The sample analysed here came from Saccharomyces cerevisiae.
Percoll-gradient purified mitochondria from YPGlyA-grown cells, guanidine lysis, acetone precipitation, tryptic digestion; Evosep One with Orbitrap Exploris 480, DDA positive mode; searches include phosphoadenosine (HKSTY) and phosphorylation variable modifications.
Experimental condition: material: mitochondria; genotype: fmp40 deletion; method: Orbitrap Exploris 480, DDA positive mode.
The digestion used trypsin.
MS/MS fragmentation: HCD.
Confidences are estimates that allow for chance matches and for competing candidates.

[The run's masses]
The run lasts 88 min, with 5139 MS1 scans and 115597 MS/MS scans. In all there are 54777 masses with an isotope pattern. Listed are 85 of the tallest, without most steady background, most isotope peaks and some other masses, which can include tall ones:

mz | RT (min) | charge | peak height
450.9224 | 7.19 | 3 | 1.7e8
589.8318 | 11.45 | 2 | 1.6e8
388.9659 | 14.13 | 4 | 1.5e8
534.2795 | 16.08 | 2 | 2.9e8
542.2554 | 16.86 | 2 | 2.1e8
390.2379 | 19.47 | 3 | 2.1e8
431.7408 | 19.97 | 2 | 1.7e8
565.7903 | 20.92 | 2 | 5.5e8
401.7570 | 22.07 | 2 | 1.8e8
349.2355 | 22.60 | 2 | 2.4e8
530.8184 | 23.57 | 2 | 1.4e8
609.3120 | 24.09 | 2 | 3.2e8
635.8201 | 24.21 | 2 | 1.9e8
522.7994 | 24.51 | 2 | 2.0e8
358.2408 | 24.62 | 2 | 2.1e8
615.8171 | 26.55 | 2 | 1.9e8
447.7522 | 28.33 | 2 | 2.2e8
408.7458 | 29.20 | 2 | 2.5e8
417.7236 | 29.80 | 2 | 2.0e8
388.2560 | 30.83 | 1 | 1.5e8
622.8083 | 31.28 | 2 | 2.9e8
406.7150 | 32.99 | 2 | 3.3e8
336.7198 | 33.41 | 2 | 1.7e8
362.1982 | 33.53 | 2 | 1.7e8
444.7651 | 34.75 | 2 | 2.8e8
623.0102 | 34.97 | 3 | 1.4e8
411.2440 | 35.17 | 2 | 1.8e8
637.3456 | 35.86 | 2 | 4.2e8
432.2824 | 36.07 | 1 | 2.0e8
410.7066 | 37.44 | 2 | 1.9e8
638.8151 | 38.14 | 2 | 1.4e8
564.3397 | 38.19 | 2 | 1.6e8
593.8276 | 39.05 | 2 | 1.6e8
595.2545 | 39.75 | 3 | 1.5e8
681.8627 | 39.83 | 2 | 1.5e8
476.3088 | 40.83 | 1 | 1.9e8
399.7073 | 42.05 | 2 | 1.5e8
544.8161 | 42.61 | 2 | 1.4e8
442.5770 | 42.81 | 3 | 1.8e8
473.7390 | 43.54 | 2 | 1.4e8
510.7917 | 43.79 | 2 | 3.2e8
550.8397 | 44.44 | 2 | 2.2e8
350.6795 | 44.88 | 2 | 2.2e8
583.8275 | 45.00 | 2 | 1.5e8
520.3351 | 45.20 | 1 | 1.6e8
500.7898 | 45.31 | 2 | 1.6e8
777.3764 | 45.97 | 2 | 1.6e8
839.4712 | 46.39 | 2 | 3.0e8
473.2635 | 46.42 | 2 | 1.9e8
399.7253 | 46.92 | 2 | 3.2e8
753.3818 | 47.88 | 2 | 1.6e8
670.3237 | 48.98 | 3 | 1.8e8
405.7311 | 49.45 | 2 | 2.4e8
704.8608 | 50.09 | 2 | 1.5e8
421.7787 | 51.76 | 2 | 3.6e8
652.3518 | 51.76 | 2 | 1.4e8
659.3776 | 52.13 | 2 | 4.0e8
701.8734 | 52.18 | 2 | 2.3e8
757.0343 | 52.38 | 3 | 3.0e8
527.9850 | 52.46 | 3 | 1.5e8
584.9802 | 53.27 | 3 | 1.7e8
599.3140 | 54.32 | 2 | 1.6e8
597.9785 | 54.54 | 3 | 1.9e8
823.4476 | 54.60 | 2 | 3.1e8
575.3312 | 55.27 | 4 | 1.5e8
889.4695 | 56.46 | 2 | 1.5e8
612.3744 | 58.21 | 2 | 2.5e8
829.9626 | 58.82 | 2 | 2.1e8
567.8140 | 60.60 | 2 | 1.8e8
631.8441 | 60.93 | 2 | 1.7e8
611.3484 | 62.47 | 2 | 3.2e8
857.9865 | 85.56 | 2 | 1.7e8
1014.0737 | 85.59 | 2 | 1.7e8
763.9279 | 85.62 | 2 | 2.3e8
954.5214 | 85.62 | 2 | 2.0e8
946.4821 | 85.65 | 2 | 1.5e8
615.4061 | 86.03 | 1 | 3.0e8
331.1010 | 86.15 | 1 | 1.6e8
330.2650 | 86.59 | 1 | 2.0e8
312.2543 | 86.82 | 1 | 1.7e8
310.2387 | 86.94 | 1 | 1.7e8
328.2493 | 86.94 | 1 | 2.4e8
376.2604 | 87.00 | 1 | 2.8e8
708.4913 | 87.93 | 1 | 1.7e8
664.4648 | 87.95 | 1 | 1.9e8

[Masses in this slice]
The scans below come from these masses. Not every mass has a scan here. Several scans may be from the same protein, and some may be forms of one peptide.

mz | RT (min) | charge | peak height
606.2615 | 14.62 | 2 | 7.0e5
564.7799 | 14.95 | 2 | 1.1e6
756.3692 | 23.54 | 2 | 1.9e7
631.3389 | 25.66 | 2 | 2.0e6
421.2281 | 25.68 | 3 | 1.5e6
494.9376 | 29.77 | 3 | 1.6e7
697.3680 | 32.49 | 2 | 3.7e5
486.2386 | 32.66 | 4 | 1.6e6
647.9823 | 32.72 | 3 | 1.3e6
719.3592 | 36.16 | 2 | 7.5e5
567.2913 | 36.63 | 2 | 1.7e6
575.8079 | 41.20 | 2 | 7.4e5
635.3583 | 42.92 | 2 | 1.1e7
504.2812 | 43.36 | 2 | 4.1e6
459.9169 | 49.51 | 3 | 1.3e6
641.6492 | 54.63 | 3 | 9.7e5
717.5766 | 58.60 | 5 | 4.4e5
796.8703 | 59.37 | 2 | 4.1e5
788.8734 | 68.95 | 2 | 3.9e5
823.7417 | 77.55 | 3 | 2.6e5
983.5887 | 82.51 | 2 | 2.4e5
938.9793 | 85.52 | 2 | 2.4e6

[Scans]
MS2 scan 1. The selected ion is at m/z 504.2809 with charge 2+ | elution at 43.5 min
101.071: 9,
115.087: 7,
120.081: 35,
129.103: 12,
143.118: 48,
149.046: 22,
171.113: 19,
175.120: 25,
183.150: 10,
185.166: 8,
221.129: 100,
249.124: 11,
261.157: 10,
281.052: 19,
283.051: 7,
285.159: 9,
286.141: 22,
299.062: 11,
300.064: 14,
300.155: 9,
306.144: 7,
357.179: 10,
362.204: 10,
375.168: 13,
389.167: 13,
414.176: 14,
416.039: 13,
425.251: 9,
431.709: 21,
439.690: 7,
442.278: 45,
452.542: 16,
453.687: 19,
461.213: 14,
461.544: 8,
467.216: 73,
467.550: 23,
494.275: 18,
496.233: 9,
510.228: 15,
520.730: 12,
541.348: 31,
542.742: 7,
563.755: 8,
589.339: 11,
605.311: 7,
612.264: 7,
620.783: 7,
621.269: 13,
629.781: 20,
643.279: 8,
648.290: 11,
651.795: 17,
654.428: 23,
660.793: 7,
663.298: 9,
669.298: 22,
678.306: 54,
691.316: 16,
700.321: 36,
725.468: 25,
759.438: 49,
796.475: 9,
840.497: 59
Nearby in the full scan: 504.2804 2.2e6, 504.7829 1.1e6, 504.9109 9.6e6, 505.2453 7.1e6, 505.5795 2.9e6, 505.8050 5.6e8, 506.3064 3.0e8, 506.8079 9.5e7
Leading candidate: TFGLNLTNK (secure, 99%)
Explained peaks: 120.081 [imm. F]; 129.103 [y1-18]; 221.129 [a2]; 249.124 [b2]; 261.157 [y2]; 306.144 [b3]; 362.204 [y3]; 759.438 [y7]

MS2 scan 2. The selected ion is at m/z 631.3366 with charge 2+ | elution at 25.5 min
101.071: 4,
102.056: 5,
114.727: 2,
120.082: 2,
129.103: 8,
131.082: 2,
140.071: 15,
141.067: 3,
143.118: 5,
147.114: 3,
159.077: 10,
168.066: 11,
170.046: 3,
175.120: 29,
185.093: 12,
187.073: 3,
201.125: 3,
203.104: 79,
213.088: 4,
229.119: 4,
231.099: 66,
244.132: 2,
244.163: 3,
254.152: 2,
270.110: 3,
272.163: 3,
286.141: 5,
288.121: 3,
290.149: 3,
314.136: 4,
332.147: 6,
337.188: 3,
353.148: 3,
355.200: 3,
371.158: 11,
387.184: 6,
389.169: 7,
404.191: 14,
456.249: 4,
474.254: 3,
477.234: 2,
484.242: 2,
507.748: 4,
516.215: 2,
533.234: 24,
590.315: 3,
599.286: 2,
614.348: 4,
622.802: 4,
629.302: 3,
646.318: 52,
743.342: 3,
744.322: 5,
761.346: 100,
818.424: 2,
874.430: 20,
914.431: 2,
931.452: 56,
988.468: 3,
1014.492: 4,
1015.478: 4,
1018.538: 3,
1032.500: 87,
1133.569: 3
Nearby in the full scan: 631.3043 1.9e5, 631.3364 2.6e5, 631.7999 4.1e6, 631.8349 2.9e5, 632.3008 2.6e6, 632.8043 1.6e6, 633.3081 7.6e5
Leading candidate: KDSIDIIDNTK (probable, 90%)
Explained peaks: 129.103 [y1-18]; 147.114 [y1]; 244.132 [b2]; 314.136 [b3-17]; 477.234 [y4]; 590.315 [y5]; 818.424 [y7]; 1014.492 [b9]; 1018.538 [y9]; 1133.569 [y10]

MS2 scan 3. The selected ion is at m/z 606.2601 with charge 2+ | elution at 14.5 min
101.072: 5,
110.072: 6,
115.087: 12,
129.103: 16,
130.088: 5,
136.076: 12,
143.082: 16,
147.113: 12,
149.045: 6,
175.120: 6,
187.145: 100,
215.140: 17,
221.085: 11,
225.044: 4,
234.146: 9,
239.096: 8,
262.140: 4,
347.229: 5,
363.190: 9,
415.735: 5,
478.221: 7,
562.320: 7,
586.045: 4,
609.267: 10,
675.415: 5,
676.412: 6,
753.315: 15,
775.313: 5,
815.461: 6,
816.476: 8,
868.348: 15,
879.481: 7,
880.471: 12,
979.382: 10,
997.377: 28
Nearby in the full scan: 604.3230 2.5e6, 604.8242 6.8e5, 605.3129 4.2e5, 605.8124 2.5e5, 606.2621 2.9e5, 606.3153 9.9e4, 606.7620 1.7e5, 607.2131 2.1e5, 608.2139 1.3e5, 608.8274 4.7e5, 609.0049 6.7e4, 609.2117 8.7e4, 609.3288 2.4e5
Leading candidate: TLEDGSMDTDK (secure, 99%)
Explained peaks: 129.103 [y1-18]; 130.088 [y1-17]; 147.113 [y1]; 187.145 [a2]; 215.140 [b2]; 262.140 [y2]; 363.190 [y3]; 478.221 [y4]; 609.267 [y5]; 753.315 [y7]; 868.348 [y8]; 979.382 [y9-18]; 997.377 [y9]

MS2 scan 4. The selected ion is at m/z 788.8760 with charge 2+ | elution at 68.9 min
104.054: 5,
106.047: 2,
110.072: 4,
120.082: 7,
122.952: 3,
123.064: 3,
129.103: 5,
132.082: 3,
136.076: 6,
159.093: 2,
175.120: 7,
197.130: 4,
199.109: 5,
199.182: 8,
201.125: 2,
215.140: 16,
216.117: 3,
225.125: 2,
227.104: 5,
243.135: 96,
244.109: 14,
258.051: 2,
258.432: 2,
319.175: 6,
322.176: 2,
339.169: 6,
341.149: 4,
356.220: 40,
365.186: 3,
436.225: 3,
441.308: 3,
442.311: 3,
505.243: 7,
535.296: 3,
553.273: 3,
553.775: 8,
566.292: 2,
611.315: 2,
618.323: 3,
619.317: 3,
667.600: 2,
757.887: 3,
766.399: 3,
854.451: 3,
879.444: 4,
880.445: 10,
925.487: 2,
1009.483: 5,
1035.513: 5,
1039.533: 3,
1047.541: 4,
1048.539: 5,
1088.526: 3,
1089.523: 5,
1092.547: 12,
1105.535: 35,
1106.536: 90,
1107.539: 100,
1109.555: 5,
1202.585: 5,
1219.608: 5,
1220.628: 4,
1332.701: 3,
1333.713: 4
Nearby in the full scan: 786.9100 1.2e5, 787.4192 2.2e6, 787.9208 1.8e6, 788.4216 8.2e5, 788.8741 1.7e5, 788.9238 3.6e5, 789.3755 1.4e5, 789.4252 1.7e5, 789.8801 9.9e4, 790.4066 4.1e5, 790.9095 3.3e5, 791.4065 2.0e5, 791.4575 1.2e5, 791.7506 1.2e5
Leading candidate: GWMYNAYGVVASMK (probable, 90%)
Explained peaks: 104.054 [imm. M]; 129.103 [y1-18]; 136.076 [imm. Y]; 159.093 [imm. W]; 216.117 [a2]; 244.109 [b2]; 365.186 [y3]; 436.225 [y4]; 535.296 [y5]; 854.451 [y8]; 925.487 [y9]; 1039.533 [y10]; 1202.585 [y11]
Probably mixed in: LELIPENFIGEGSR [z=2] - 175.120 [y1]; 243.135 [b2]; 319.175 [y3]; 356.220 [b3]; 505.243 [y5]; 618.323 [y6]; 879.444 [y8]; 1105.535 [y10]

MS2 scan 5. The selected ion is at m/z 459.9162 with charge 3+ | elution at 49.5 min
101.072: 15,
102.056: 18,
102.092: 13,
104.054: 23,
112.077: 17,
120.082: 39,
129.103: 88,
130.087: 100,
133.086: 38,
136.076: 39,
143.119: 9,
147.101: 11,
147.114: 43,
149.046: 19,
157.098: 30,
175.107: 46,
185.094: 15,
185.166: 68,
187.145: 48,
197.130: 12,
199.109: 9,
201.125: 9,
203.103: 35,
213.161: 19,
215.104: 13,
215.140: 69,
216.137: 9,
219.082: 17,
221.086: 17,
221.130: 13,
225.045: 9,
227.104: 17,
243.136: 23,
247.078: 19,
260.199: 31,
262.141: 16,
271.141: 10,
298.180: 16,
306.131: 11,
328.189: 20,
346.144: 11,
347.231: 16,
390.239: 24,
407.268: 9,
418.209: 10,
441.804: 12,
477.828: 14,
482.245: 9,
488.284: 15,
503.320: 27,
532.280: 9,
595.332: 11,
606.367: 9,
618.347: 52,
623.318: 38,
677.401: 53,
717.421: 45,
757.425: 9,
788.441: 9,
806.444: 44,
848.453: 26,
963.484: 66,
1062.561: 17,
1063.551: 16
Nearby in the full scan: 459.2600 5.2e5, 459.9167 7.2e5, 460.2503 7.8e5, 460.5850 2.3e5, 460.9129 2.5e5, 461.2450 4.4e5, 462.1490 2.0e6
Leading candidate: TTLVDMVDLKDK (secure, 99%)
Explained peaks: 104.054 [imm. M]; 129.103 [y1-18]; 130.087 [y1-17]; 147.114 [y1]; 175.107 [a2]; 185.094 [b2-18]; 203.103 [b2]; 262.141 [y2]; 298.180 [b3-18]; 328.189 [internal LVD]; 346.144 [internal VDM]; 390.239 [y3]; 482.245 [y8(2+)]; 503.320 [y4]; 618.347 [y5]; 717.421 [y6]; 848.453 [y7]; 963.484 [y8]; 1062.561 [y9]

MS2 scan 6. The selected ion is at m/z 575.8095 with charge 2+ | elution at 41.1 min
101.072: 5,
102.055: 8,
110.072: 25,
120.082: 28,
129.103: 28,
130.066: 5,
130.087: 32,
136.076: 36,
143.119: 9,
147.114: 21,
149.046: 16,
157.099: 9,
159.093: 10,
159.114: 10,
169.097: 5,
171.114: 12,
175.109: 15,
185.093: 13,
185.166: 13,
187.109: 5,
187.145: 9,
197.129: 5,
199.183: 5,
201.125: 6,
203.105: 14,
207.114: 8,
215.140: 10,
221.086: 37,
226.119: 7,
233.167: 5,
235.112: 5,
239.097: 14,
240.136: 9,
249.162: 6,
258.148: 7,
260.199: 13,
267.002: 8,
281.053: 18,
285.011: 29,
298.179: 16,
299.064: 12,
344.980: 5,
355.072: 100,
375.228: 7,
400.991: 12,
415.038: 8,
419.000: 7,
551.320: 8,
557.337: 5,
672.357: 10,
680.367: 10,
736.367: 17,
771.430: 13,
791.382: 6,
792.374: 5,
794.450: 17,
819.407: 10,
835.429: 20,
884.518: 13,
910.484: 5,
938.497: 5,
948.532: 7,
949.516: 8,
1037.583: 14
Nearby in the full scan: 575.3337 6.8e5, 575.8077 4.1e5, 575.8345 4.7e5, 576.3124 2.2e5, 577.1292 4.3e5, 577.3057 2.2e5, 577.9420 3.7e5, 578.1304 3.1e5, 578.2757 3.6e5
Compared with scan 5, the neutral mass is about 227.12 Da lighter. The peaks in common include scan 5's b2 and y1. Shifted by that mass: that scan's y8 to 736.367 (y6 here), y9 to 835.429 (y7 here).
Leading candidate: TTLVDM[+15.9949]VDLK (secure, 99%)
Explained peaks: 129.103 [y1-18]; 130.087 [y1-17]; 147.114 [y1]; 175.109 [a2]; 185.093 [b2-18]; 203.105 [b2]; 260.199 [y2]; 298.179 [b3-18]; 375.228 [y3]; 557.337 [y5-64]; 736.367 [y6]; 771.430 [y7-64]; 835.429 [y7]; 884.518 [y8-64]

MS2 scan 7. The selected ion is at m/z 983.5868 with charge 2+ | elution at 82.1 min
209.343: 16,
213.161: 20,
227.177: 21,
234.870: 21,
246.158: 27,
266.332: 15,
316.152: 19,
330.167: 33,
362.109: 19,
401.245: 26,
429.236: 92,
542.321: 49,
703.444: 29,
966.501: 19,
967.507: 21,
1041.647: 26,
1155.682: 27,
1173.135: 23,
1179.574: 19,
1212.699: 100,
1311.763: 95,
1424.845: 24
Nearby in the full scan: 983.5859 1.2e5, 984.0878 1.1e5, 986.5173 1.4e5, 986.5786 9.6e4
Leading candidate: LTDVLIVGGGPAGLTLAASIK (probable, 90%)
Explained peaks: 213.161 [internal VL]; 227.177 [internal LI]; 316.152 [internal TDV]; 330.167 [b3]; 401.245 [y4-17]; 429.236 [b4]; 542.321 [b5]; 703.444 [y7]; 1041.647 [y11]; 1155.682 [y13]; 1212.699 [y14]; 1311.763 [y15]; 1424.845 [y16]

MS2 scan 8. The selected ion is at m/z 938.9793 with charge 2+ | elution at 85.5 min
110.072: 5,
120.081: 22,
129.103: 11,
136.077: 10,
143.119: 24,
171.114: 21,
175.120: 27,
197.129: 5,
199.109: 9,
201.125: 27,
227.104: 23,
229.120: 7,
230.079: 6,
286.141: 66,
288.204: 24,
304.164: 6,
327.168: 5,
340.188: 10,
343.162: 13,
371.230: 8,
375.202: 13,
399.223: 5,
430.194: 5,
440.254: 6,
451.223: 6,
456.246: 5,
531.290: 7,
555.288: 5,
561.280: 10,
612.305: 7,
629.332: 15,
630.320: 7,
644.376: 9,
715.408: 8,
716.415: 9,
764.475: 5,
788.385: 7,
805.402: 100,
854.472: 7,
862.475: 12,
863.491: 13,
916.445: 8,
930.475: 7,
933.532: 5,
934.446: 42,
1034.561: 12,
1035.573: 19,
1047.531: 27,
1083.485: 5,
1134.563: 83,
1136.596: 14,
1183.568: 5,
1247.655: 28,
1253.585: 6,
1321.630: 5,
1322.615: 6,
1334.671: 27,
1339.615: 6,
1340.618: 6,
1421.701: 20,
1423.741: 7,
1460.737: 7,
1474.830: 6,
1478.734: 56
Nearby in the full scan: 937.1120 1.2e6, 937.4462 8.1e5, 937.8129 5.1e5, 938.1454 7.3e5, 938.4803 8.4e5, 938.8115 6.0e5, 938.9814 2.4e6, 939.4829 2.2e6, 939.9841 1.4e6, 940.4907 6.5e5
Leading candidate: GLDIGSSLSLEPFWAER (secure, 99%)
Explained peaks: 120.081 [imm. F]; 143.119 [a2]; 171.114 [b2]; 175.120 [y1]; 199.109 [internal EP-28]; 201.125 [internal SL]; 227.104 [internal EP]; 229.120 [internal LD]; 286.141 [b3]; 304.164 [y2]; 340.188 [internal LEP]; 371.230 [a4]; 375.202 [y3]; 399.223 [b4]; 456.246 [b5]; 561.280 [y4]; 612.305 [b7-18]; 805.402 [y6]; 934.446 [y7]; 1047.531 [y8]; 1134.563 [y9]; 1247.655 [y10]; 1334.671 [y11]; 1421.701 [y12]; 1478.734 [y13]

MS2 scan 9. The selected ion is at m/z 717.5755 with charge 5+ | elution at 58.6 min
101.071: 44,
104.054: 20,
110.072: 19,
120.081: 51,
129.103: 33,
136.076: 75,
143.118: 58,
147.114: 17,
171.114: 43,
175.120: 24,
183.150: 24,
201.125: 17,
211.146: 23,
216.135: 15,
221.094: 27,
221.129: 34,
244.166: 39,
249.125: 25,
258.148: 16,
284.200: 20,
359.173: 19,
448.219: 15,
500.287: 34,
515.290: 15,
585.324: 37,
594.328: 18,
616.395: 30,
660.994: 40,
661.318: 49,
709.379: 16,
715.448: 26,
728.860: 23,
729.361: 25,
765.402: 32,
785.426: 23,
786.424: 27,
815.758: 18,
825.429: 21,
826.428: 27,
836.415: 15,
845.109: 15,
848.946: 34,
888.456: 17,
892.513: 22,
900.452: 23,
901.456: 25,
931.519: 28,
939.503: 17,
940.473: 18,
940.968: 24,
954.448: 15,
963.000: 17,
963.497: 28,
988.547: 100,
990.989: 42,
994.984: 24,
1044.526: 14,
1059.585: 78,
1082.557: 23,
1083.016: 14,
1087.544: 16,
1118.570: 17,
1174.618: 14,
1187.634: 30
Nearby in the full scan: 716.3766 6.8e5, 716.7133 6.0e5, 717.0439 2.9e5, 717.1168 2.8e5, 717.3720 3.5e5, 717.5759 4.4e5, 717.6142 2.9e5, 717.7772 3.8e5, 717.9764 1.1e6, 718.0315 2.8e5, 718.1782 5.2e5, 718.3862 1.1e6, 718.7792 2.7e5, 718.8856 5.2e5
Leading candidate: VALVGDAAHTTHPLAGQGLNMGQTDVHGLVYALEK (uncertain, 60%)
Explained peaks: 101.071 [imm. Q]; 104.054 [imm. M]; 110.072 [imm. H]; 129.103 [y1-18]; 136.076 [imm. Y]; 143.118 [a2]; 147.114 [y1]; 171.114 [b2]; 258.148 [y2-18]; 284.200 [b3]; 515.290 [y9(2+)]; 765.402 [y14(2+)]; 848.946 [b18(2+)]; 892.513 [y8]

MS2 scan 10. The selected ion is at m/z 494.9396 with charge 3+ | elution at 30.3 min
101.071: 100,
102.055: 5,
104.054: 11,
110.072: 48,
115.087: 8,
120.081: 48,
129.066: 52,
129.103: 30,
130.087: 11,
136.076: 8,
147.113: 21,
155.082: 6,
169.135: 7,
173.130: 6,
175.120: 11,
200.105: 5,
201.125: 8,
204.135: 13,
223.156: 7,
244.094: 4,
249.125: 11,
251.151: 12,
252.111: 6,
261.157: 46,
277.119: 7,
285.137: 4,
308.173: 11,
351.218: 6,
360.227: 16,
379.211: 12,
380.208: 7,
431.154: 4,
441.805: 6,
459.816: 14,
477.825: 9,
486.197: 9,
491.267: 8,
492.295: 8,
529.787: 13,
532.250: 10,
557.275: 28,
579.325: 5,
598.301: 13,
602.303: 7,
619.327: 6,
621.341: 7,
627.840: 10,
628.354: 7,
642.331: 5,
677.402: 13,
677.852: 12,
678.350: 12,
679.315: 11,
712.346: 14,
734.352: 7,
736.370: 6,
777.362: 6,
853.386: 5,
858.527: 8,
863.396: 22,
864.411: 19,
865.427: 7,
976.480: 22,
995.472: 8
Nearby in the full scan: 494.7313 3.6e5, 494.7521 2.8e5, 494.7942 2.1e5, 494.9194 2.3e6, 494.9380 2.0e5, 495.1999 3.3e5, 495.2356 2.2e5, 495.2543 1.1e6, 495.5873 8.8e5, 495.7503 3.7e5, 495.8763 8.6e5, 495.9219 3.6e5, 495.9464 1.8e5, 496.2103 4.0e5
Leading candidate: KKIYDQFGADAVK (favoured, 65%); else LDPVIGRDEEIAR (outside chance, 10%)
Explained peaks, taking the likeliest candidate: 101.071 [imm. Q]; 120.081 [imm. F]; 129.103 [b2(2+)]; 130.087 [y1-17]; 136.076 [imm. Y]; 147.113 [y1]; 380.208 [b6-17(2+)]; 557.275 [y10(2+)]; 619.327 [b11(2+)]; 677.852 [y12(2+)]; 678.350 [y12(2+) 13C]
Probably mixed in: GAAGIHLEDQMVGGK [z=3] - 129.066 [b2]; 200.105 [b3]; 204.135 [y2]; 261.157 [y3]; 360.227 [y4]; 491.267 [y5]; 734.352 [y7]; 863.396 [y8]; 976.480 [y9]

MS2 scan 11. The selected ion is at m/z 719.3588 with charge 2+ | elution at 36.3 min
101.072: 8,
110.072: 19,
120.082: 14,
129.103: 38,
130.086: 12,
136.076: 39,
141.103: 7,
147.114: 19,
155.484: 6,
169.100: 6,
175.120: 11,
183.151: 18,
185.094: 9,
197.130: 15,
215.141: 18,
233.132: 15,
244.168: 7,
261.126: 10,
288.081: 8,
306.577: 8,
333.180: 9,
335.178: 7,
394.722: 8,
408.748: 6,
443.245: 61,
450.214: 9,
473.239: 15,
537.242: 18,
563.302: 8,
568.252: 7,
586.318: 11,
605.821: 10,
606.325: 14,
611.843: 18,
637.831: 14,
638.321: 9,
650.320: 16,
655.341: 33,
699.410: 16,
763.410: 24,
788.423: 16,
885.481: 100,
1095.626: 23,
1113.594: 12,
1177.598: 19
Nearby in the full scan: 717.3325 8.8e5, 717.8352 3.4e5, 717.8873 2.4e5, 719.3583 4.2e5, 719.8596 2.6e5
Leading candidate: YPSNNVLLGM[+15.9949]ADK (secure, 99%)
Explained peaks: 129.103 [y1-18]; 130.086 [y1-17]; 136.076 [imm. Y]; 147.114 [y1]; 233.132 [a2]; 261.126 [b2]; 333.180 [y3]; 473.239 [y5-64]; 537.242 [y5]; 637.831 [y12(2+)]; 650.320 [y6]; 699.410 [y7-64]; 763.410 [y7]; 1113.594 [y11-64]; 1177.598 [y11]

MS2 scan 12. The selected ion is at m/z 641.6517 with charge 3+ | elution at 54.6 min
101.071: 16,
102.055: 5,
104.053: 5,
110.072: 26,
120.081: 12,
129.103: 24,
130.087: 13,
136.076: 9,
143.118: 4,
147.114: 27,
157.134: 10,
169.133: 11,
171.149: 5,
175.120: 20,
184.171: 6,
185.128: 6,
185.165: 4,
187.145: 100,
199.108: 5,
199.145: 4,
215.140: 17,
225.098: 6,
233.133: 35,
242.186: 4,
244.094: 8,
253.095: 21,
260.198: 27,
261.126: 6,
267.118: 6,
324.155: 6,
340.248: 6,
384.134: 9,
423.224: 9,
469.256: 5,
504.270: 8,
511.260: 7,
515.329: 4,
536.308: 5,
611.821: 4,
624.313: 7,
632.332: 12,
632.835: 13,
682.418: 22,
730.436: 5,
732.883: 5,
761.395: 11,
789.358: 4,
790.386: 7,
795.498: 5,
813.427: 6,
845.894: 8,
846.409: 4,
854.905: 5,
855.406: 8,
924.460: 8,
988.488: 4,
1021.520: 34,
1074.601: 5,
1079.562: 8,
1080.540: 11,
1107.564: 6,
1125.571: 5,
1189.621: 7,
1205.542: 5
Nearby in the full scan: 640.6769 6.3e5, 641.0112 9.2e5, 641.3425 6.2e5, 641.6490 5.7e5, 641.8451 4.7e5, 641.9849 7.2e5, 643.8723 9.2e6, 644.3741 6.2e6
Against scan 3, the neutral mass is about 711.43 Da heavier. The peaks in common include that scan's b2 and y1. Shifted by that mass: scan 3's y3 to 1074.601 (y9 here).
Leading candidate: TLEDGSMDTDKLIEDIK (secure, 99%)
Explained peaks: 102.055 [imm. E]; 104.053 [imm. M]; 129.103 [y1-18]; 130.087 [y1-17]; 147.114 [y1]; 187.145 [a2]; 215.140 [b2]; 242.186 [y2-18]; 260.198 [y2]; 504.270 [y4]; 730.436 [y6]; 790.386 [y14(2+)]; 845.894 [y15-18(2+)]; 854.905 [y15(2+)]; 855.406 [y15(2+) 13C]; 1074.601 [y9]; 1189.621 [y10]

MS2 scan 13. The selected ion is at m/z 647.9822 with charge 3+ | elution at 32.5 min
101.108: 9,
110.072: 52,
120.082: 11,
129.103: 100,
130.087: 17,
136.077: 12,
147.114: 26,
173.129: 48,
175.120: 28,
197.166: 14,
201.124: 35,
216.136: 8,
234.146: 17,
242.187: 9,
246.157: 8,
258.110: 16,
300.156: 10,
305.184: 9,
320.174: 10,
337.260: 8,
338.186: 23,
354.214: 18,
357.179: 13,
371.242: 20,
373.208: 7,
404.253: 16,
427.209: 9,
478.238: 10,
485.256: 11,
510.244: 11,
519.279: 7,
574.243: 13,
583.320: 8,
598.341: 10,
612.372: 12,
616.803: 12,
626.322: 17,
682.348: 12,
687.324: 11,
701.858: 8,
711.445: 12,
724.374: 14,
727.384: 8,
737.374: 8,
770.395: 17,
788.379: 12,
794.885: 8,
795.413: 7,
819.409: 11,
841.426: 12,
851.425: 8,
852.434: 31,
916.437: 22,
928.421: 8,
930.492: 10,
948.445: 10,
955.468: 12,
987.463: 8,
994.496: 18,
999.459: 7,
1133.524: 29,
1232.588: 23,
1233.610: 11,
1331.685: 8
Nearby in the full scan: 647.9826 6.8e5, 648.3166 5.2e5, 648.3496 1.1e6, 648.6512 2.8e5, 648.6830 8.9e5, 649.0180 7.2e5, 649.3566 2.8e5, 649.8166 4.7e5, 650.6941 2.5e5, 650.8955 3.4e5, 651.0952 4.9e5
Leading candidate: SIHFLENNAGATLM[+15.9949]HDR (secure, 99%)
Explained peaks: 110.072 [imm. H]; 120.082 [imm. F]; 173.129 [a2]; 175.120 [y1]; 201.124 [b2]; 320.174 [b3-18]; 338.186 [b3]; 357.179 [internal LEN]; 427.209 [y3]; 478.238 [b8(2+)]; 485.256 [b4]; 510.244 [y4-64]; 574.243 [y4]; 598.341 [b5]; 687.324 [y5]; 724.374 [y6-64]; 727.384 [b6]; 788.379 [y6]; 795.413 [y7-64]; 841.426 [b7]; 852.434 [y8-64]; 916.437 [y8]; 955.468 [b8]; 987.463 [y9]

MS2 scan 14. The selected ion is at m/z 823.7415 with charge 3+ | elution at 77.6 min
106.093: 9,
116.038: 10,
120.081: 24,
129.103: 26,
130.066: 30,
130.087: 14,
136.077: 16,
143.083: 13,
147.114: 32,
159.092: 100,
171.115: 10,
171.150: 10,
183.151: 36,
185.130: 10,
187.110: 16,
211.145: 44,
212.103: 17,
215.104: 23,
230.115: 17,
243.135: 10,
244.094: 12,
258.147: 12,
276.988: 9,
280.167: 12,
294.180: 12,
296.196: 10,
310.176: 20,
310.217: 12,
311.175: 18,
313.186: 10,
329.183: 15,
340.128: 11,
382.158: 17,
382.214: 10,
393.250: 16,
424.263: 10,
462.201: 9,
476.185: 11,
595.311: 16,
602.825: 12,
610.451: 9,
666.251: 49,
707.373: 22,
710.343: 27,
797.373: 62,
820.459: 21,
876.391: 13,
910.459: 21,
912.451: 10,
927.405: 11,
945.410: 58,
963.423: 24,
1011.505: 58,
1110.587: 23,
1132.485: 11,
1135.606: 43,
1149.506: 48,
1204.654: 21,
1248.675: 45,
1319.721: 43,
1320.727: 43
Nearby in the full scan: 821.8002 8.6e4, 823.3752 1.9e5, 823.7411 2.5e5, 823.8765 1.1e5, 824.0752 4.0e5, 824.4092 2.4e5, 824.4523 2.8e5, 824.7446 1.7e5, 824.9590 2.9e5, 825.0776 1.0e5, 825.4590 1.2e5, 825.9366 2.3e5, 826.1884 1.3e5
Leading candidate: HSDPNDPLSWPLVTLSN[+0.9840]GEVYK (secure, 99%)
Explained peaks: 129.103 [y1-18]; 130.087 [y1-17]; 136.077 [imm. Y]; 147.114 [y1]; 159.092 [imm. W]; 183.151 [internal PL-28]; 211.145 [internal PL]; 212.103 [internal PN]; 310.176 [y2]; 310.217 [internal PLV]; 340.128 [b3]; 382.158 [b7(2+)]; 595.311 [y5]; 666.251 [b6]; 710.343 [y6]; 797.373 [y7]; 876.391 [b8]; 910.459 [y8]; 945.410 [b9-18]; 963.423 [b9]; 1011.505 [y9]; 1110.587 [y10]; 1132.485 [b10-17]; 1149.506 [b10]; 1320.727 [y12]

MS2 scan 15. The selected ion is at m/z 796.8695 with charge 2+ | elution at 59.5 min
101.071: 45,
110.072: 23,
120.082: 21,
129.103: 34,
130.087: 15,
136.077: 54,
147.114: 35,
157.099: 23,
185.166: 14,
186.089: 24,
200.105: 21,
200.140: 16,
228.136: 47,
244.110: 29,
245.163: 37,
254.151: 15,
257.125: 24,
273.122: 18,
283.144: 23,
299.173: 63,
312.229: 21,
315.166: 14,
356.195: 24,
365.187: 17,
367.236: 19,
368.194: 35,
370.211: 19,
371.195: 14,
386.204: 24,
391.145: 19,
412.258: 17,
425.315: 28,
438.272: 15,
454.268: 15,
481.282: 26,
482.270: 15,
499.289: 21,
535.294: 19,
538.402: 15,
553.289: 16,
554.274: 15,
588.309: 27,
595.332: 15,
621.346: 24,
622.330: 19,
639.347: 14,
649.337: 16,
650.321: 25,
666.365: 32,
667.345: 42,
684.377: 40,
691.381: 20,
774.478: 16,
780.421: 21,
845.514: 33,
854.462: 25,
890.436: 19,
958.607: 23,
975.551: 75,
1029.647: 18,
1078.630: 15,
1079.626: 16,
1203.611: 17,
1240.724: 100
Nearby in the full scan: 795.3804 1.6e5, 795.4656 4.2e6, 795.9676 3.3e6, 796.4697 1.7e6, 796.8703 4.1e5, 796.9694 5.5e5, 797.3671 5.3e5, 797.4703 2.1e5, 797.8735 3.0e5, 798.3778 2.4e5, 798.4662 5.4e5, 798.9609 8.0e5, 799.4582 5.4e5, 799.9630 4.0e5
Relative to scan 4, the neutral mass is about 15.99 Da heavier. Shared peaks include that scan's b2, y3 and y5.
Leading candidate: GWM[+15.9949]YNAYGVVASMK (probable, 90%)
Explained peaks: 129.103 [y1-18]; 130.087 [y1-17]; 136.077 [imm. Y]; 147.114 [y1]; 244.110 [b2]; 365.187 [y3]; 391.145 [b3]; 535.294 [y5]; 691.381 [y7]

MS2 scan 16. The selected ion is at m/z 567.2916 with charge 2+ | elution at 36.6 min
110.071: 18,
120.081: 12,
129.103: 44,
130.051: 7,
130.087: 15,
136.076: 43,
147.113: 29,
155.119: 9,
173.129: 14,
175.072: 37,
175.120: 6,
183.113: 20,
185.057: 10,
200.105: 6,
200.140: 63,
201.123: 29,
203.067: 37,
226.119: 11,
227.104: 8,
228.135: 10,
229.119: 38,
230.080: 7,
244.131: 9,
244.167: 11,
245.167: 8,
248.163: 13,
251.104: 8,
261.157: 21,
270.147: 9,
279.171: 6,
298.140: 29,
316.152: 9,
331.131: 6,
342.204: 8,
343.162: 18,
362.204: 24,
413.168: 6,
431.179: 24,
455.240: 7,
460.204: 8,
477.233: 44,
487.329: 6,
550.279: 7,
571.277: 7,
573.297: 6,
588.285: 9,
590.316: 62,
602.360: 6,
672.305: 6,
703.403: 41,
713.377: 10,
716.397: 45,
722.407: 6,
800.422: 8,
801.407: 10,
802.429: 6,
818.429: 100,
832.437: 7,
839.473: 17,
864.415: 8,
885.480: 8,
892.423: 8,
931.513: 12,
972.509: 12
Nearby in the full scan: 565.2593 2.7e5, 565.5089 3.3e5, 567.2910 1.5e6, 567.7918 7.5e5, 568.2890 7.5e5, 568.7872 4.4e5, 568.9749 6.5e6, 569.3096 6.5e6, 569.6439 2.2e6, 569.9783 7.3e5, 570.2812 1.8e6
Relative to scan 2, the neutral mass is about 128.09 Da lighter. The peaks in common include scan 2's y1, y4, y5 and y7.
Leading candidate: DSIDIIDNTK (secure, 99%)
Explained peaks: 129.103 [y1-18]; 130.087 [y1-17]; 147.113 [y1]; 173.129 [internal SI-28]; 175.072 [a2]; 183.113 [internal SI-18]; 185.057 [b2-18]; 201.123 [internal SI]; 203.067 [b2]; 229.119 [internal ID]; 230.080 [internal DN]; 248.163 [y2]; 298.140 [b3-18]; 316.152 [b3]; 342.204 [internal IDI]; 343.162 [internal IDN]; 362.204 [y3]; 413.168 [b4-18]; 431.179 [b4]; 460.204 [y4-17]; 477.233 [y4]; 590.316 [y5]; 703.403 [y6]; 800.422 [y7-18]; 801.407 [y7-17]; 818.429 [y7]; 931.513 [y8]

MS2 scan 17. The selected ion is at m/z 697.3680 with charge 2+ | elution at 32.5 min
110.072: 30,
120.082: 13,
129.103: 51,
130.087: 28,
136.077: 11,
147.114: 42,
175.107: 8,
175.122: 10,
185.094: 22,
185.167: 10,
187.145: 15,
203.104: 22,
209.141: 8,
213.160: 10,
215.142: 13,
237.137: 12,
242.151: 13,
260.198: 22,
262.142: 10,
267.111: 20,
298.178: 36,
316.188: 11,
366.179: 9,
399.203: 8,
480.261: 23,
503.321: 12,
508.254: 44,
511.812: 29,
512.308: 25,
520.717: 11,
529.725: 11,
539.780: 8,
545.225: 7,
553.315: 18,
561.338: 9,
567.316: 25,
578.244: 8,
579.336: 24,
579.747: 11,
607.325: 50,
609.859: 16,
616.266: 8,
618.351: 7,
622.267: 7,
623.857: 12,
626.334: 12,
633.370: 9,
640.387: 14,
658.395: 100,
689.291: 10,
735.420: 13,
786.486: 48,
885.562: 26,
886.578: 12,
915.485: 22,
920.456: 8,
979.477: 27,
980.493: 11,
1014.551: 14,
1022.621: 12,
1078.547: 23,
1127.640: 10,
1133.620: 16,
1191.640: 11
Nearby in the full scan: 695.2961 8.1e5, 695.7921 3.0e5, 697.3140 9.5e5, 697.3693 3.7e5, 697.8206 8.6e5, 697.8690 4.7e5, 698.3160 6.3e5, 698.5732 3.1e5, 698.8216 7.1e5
Against scan 5, this peptide measures about 15.99 Da heavier. Shared peaks include scan 5's b2, y1, y2, y4 and y5. Moved by the same mass: that scan's y8 to 979.477, y9 to 1078.547.
Leading candidate: TTLVDM[+15.9949]VDLKDK (secure, 99%)
Explained peaks: 129.103 [y1-18]; 130.087 [y1-17]; 147.114 [y1]; 175.107 [a2]; 185.094 [b2-18]; 203.104 [b2]; 262.142 [y2]; 298.178 [b3-18]; 316.188 [b3]; 503.321 [y4]; 539.780 [y9(2+)]; 618.351 [y5]; 915.485 [y8-64]; 979.477 [y8]; 1014.551 [y9-64]; 1078.547 [y9]; 1127.640 [y10-64]; 1191.640 [y10]

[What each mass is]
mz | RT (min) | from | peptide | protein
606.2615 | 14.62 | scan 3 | TLEDGSMDTDK | COQ6
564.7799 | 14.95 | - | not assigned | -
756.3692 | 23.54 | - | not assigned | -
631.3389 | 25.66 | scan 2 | KDSIDIIDNTK | COQ6
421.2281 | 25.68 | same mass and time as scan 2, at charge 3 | KDSIDIIDNTK | COQ6
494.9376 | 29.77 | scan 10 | KKIYDQFGADAVK (uncertain) | SCJ1, if the peptide is right
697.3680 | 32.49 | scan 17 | TTLVDM[+15.9949]VDLKDK | COQ6
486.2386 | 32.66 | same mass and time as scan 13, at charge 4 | SIHFLENNAGATLM[+15.9949]HDR | COQ6
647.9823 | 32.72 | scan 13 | SIHFLENNAGATLM[+15.9949]HDR | COQ6
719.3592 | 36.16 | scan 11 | YPSNNVLLGM[+15.9949]ADK | COQ6
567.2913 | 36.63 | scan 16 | DSIDIIDNTK | COQ6
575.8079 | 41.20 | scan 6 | TTLVDM[+15.9949]VDLK | COQ6
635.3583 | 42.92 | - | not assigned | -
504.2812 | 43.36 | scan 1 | TFGLNLTNK | COQ6
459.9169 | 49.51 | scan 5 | TTLVDMVDLKDK | COQ6
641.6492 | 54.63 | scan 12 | TLEDGSMDTDKLIEDIK | COQ6
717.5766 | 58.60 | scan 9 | VALVGDAAHTTHPLAGQGLNMGQTDVHGLVYALEK (uncertain) | COQ6, if the peptide is right
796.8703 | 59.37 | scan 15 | GWM[+15.9949]YNAYGVVASMK | COQ6
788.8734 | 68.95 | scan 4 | GWMYNAYGVVASMK | COQ6
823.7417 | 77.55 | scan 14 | HSDPNDPLSWPLVTLSN[+0.9840]GEVYK | COQ6
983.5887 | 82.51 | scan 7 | LTDVLIVGGGPAGLTLAASIK | COQ6
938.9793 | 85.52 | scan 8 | GLDIGSSLSLEPFWAER | COQ6

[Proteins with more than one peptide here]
- Scans 1, 2, 3, 4, 5, 6, 7, 8, 11, 12, 13, 14, 15, 16 and 17: 13 peptides of Ubiquinone biosynthesis monooxygenase COQ6, mitochondrial (COQ6, P53318). These scans cover residues 27-47, 57-68, 91-107, 156-166, 172-193, 217-230, 303-319, 408-437 and 454-462 of its 479 residues. Scan 9 may belong here too.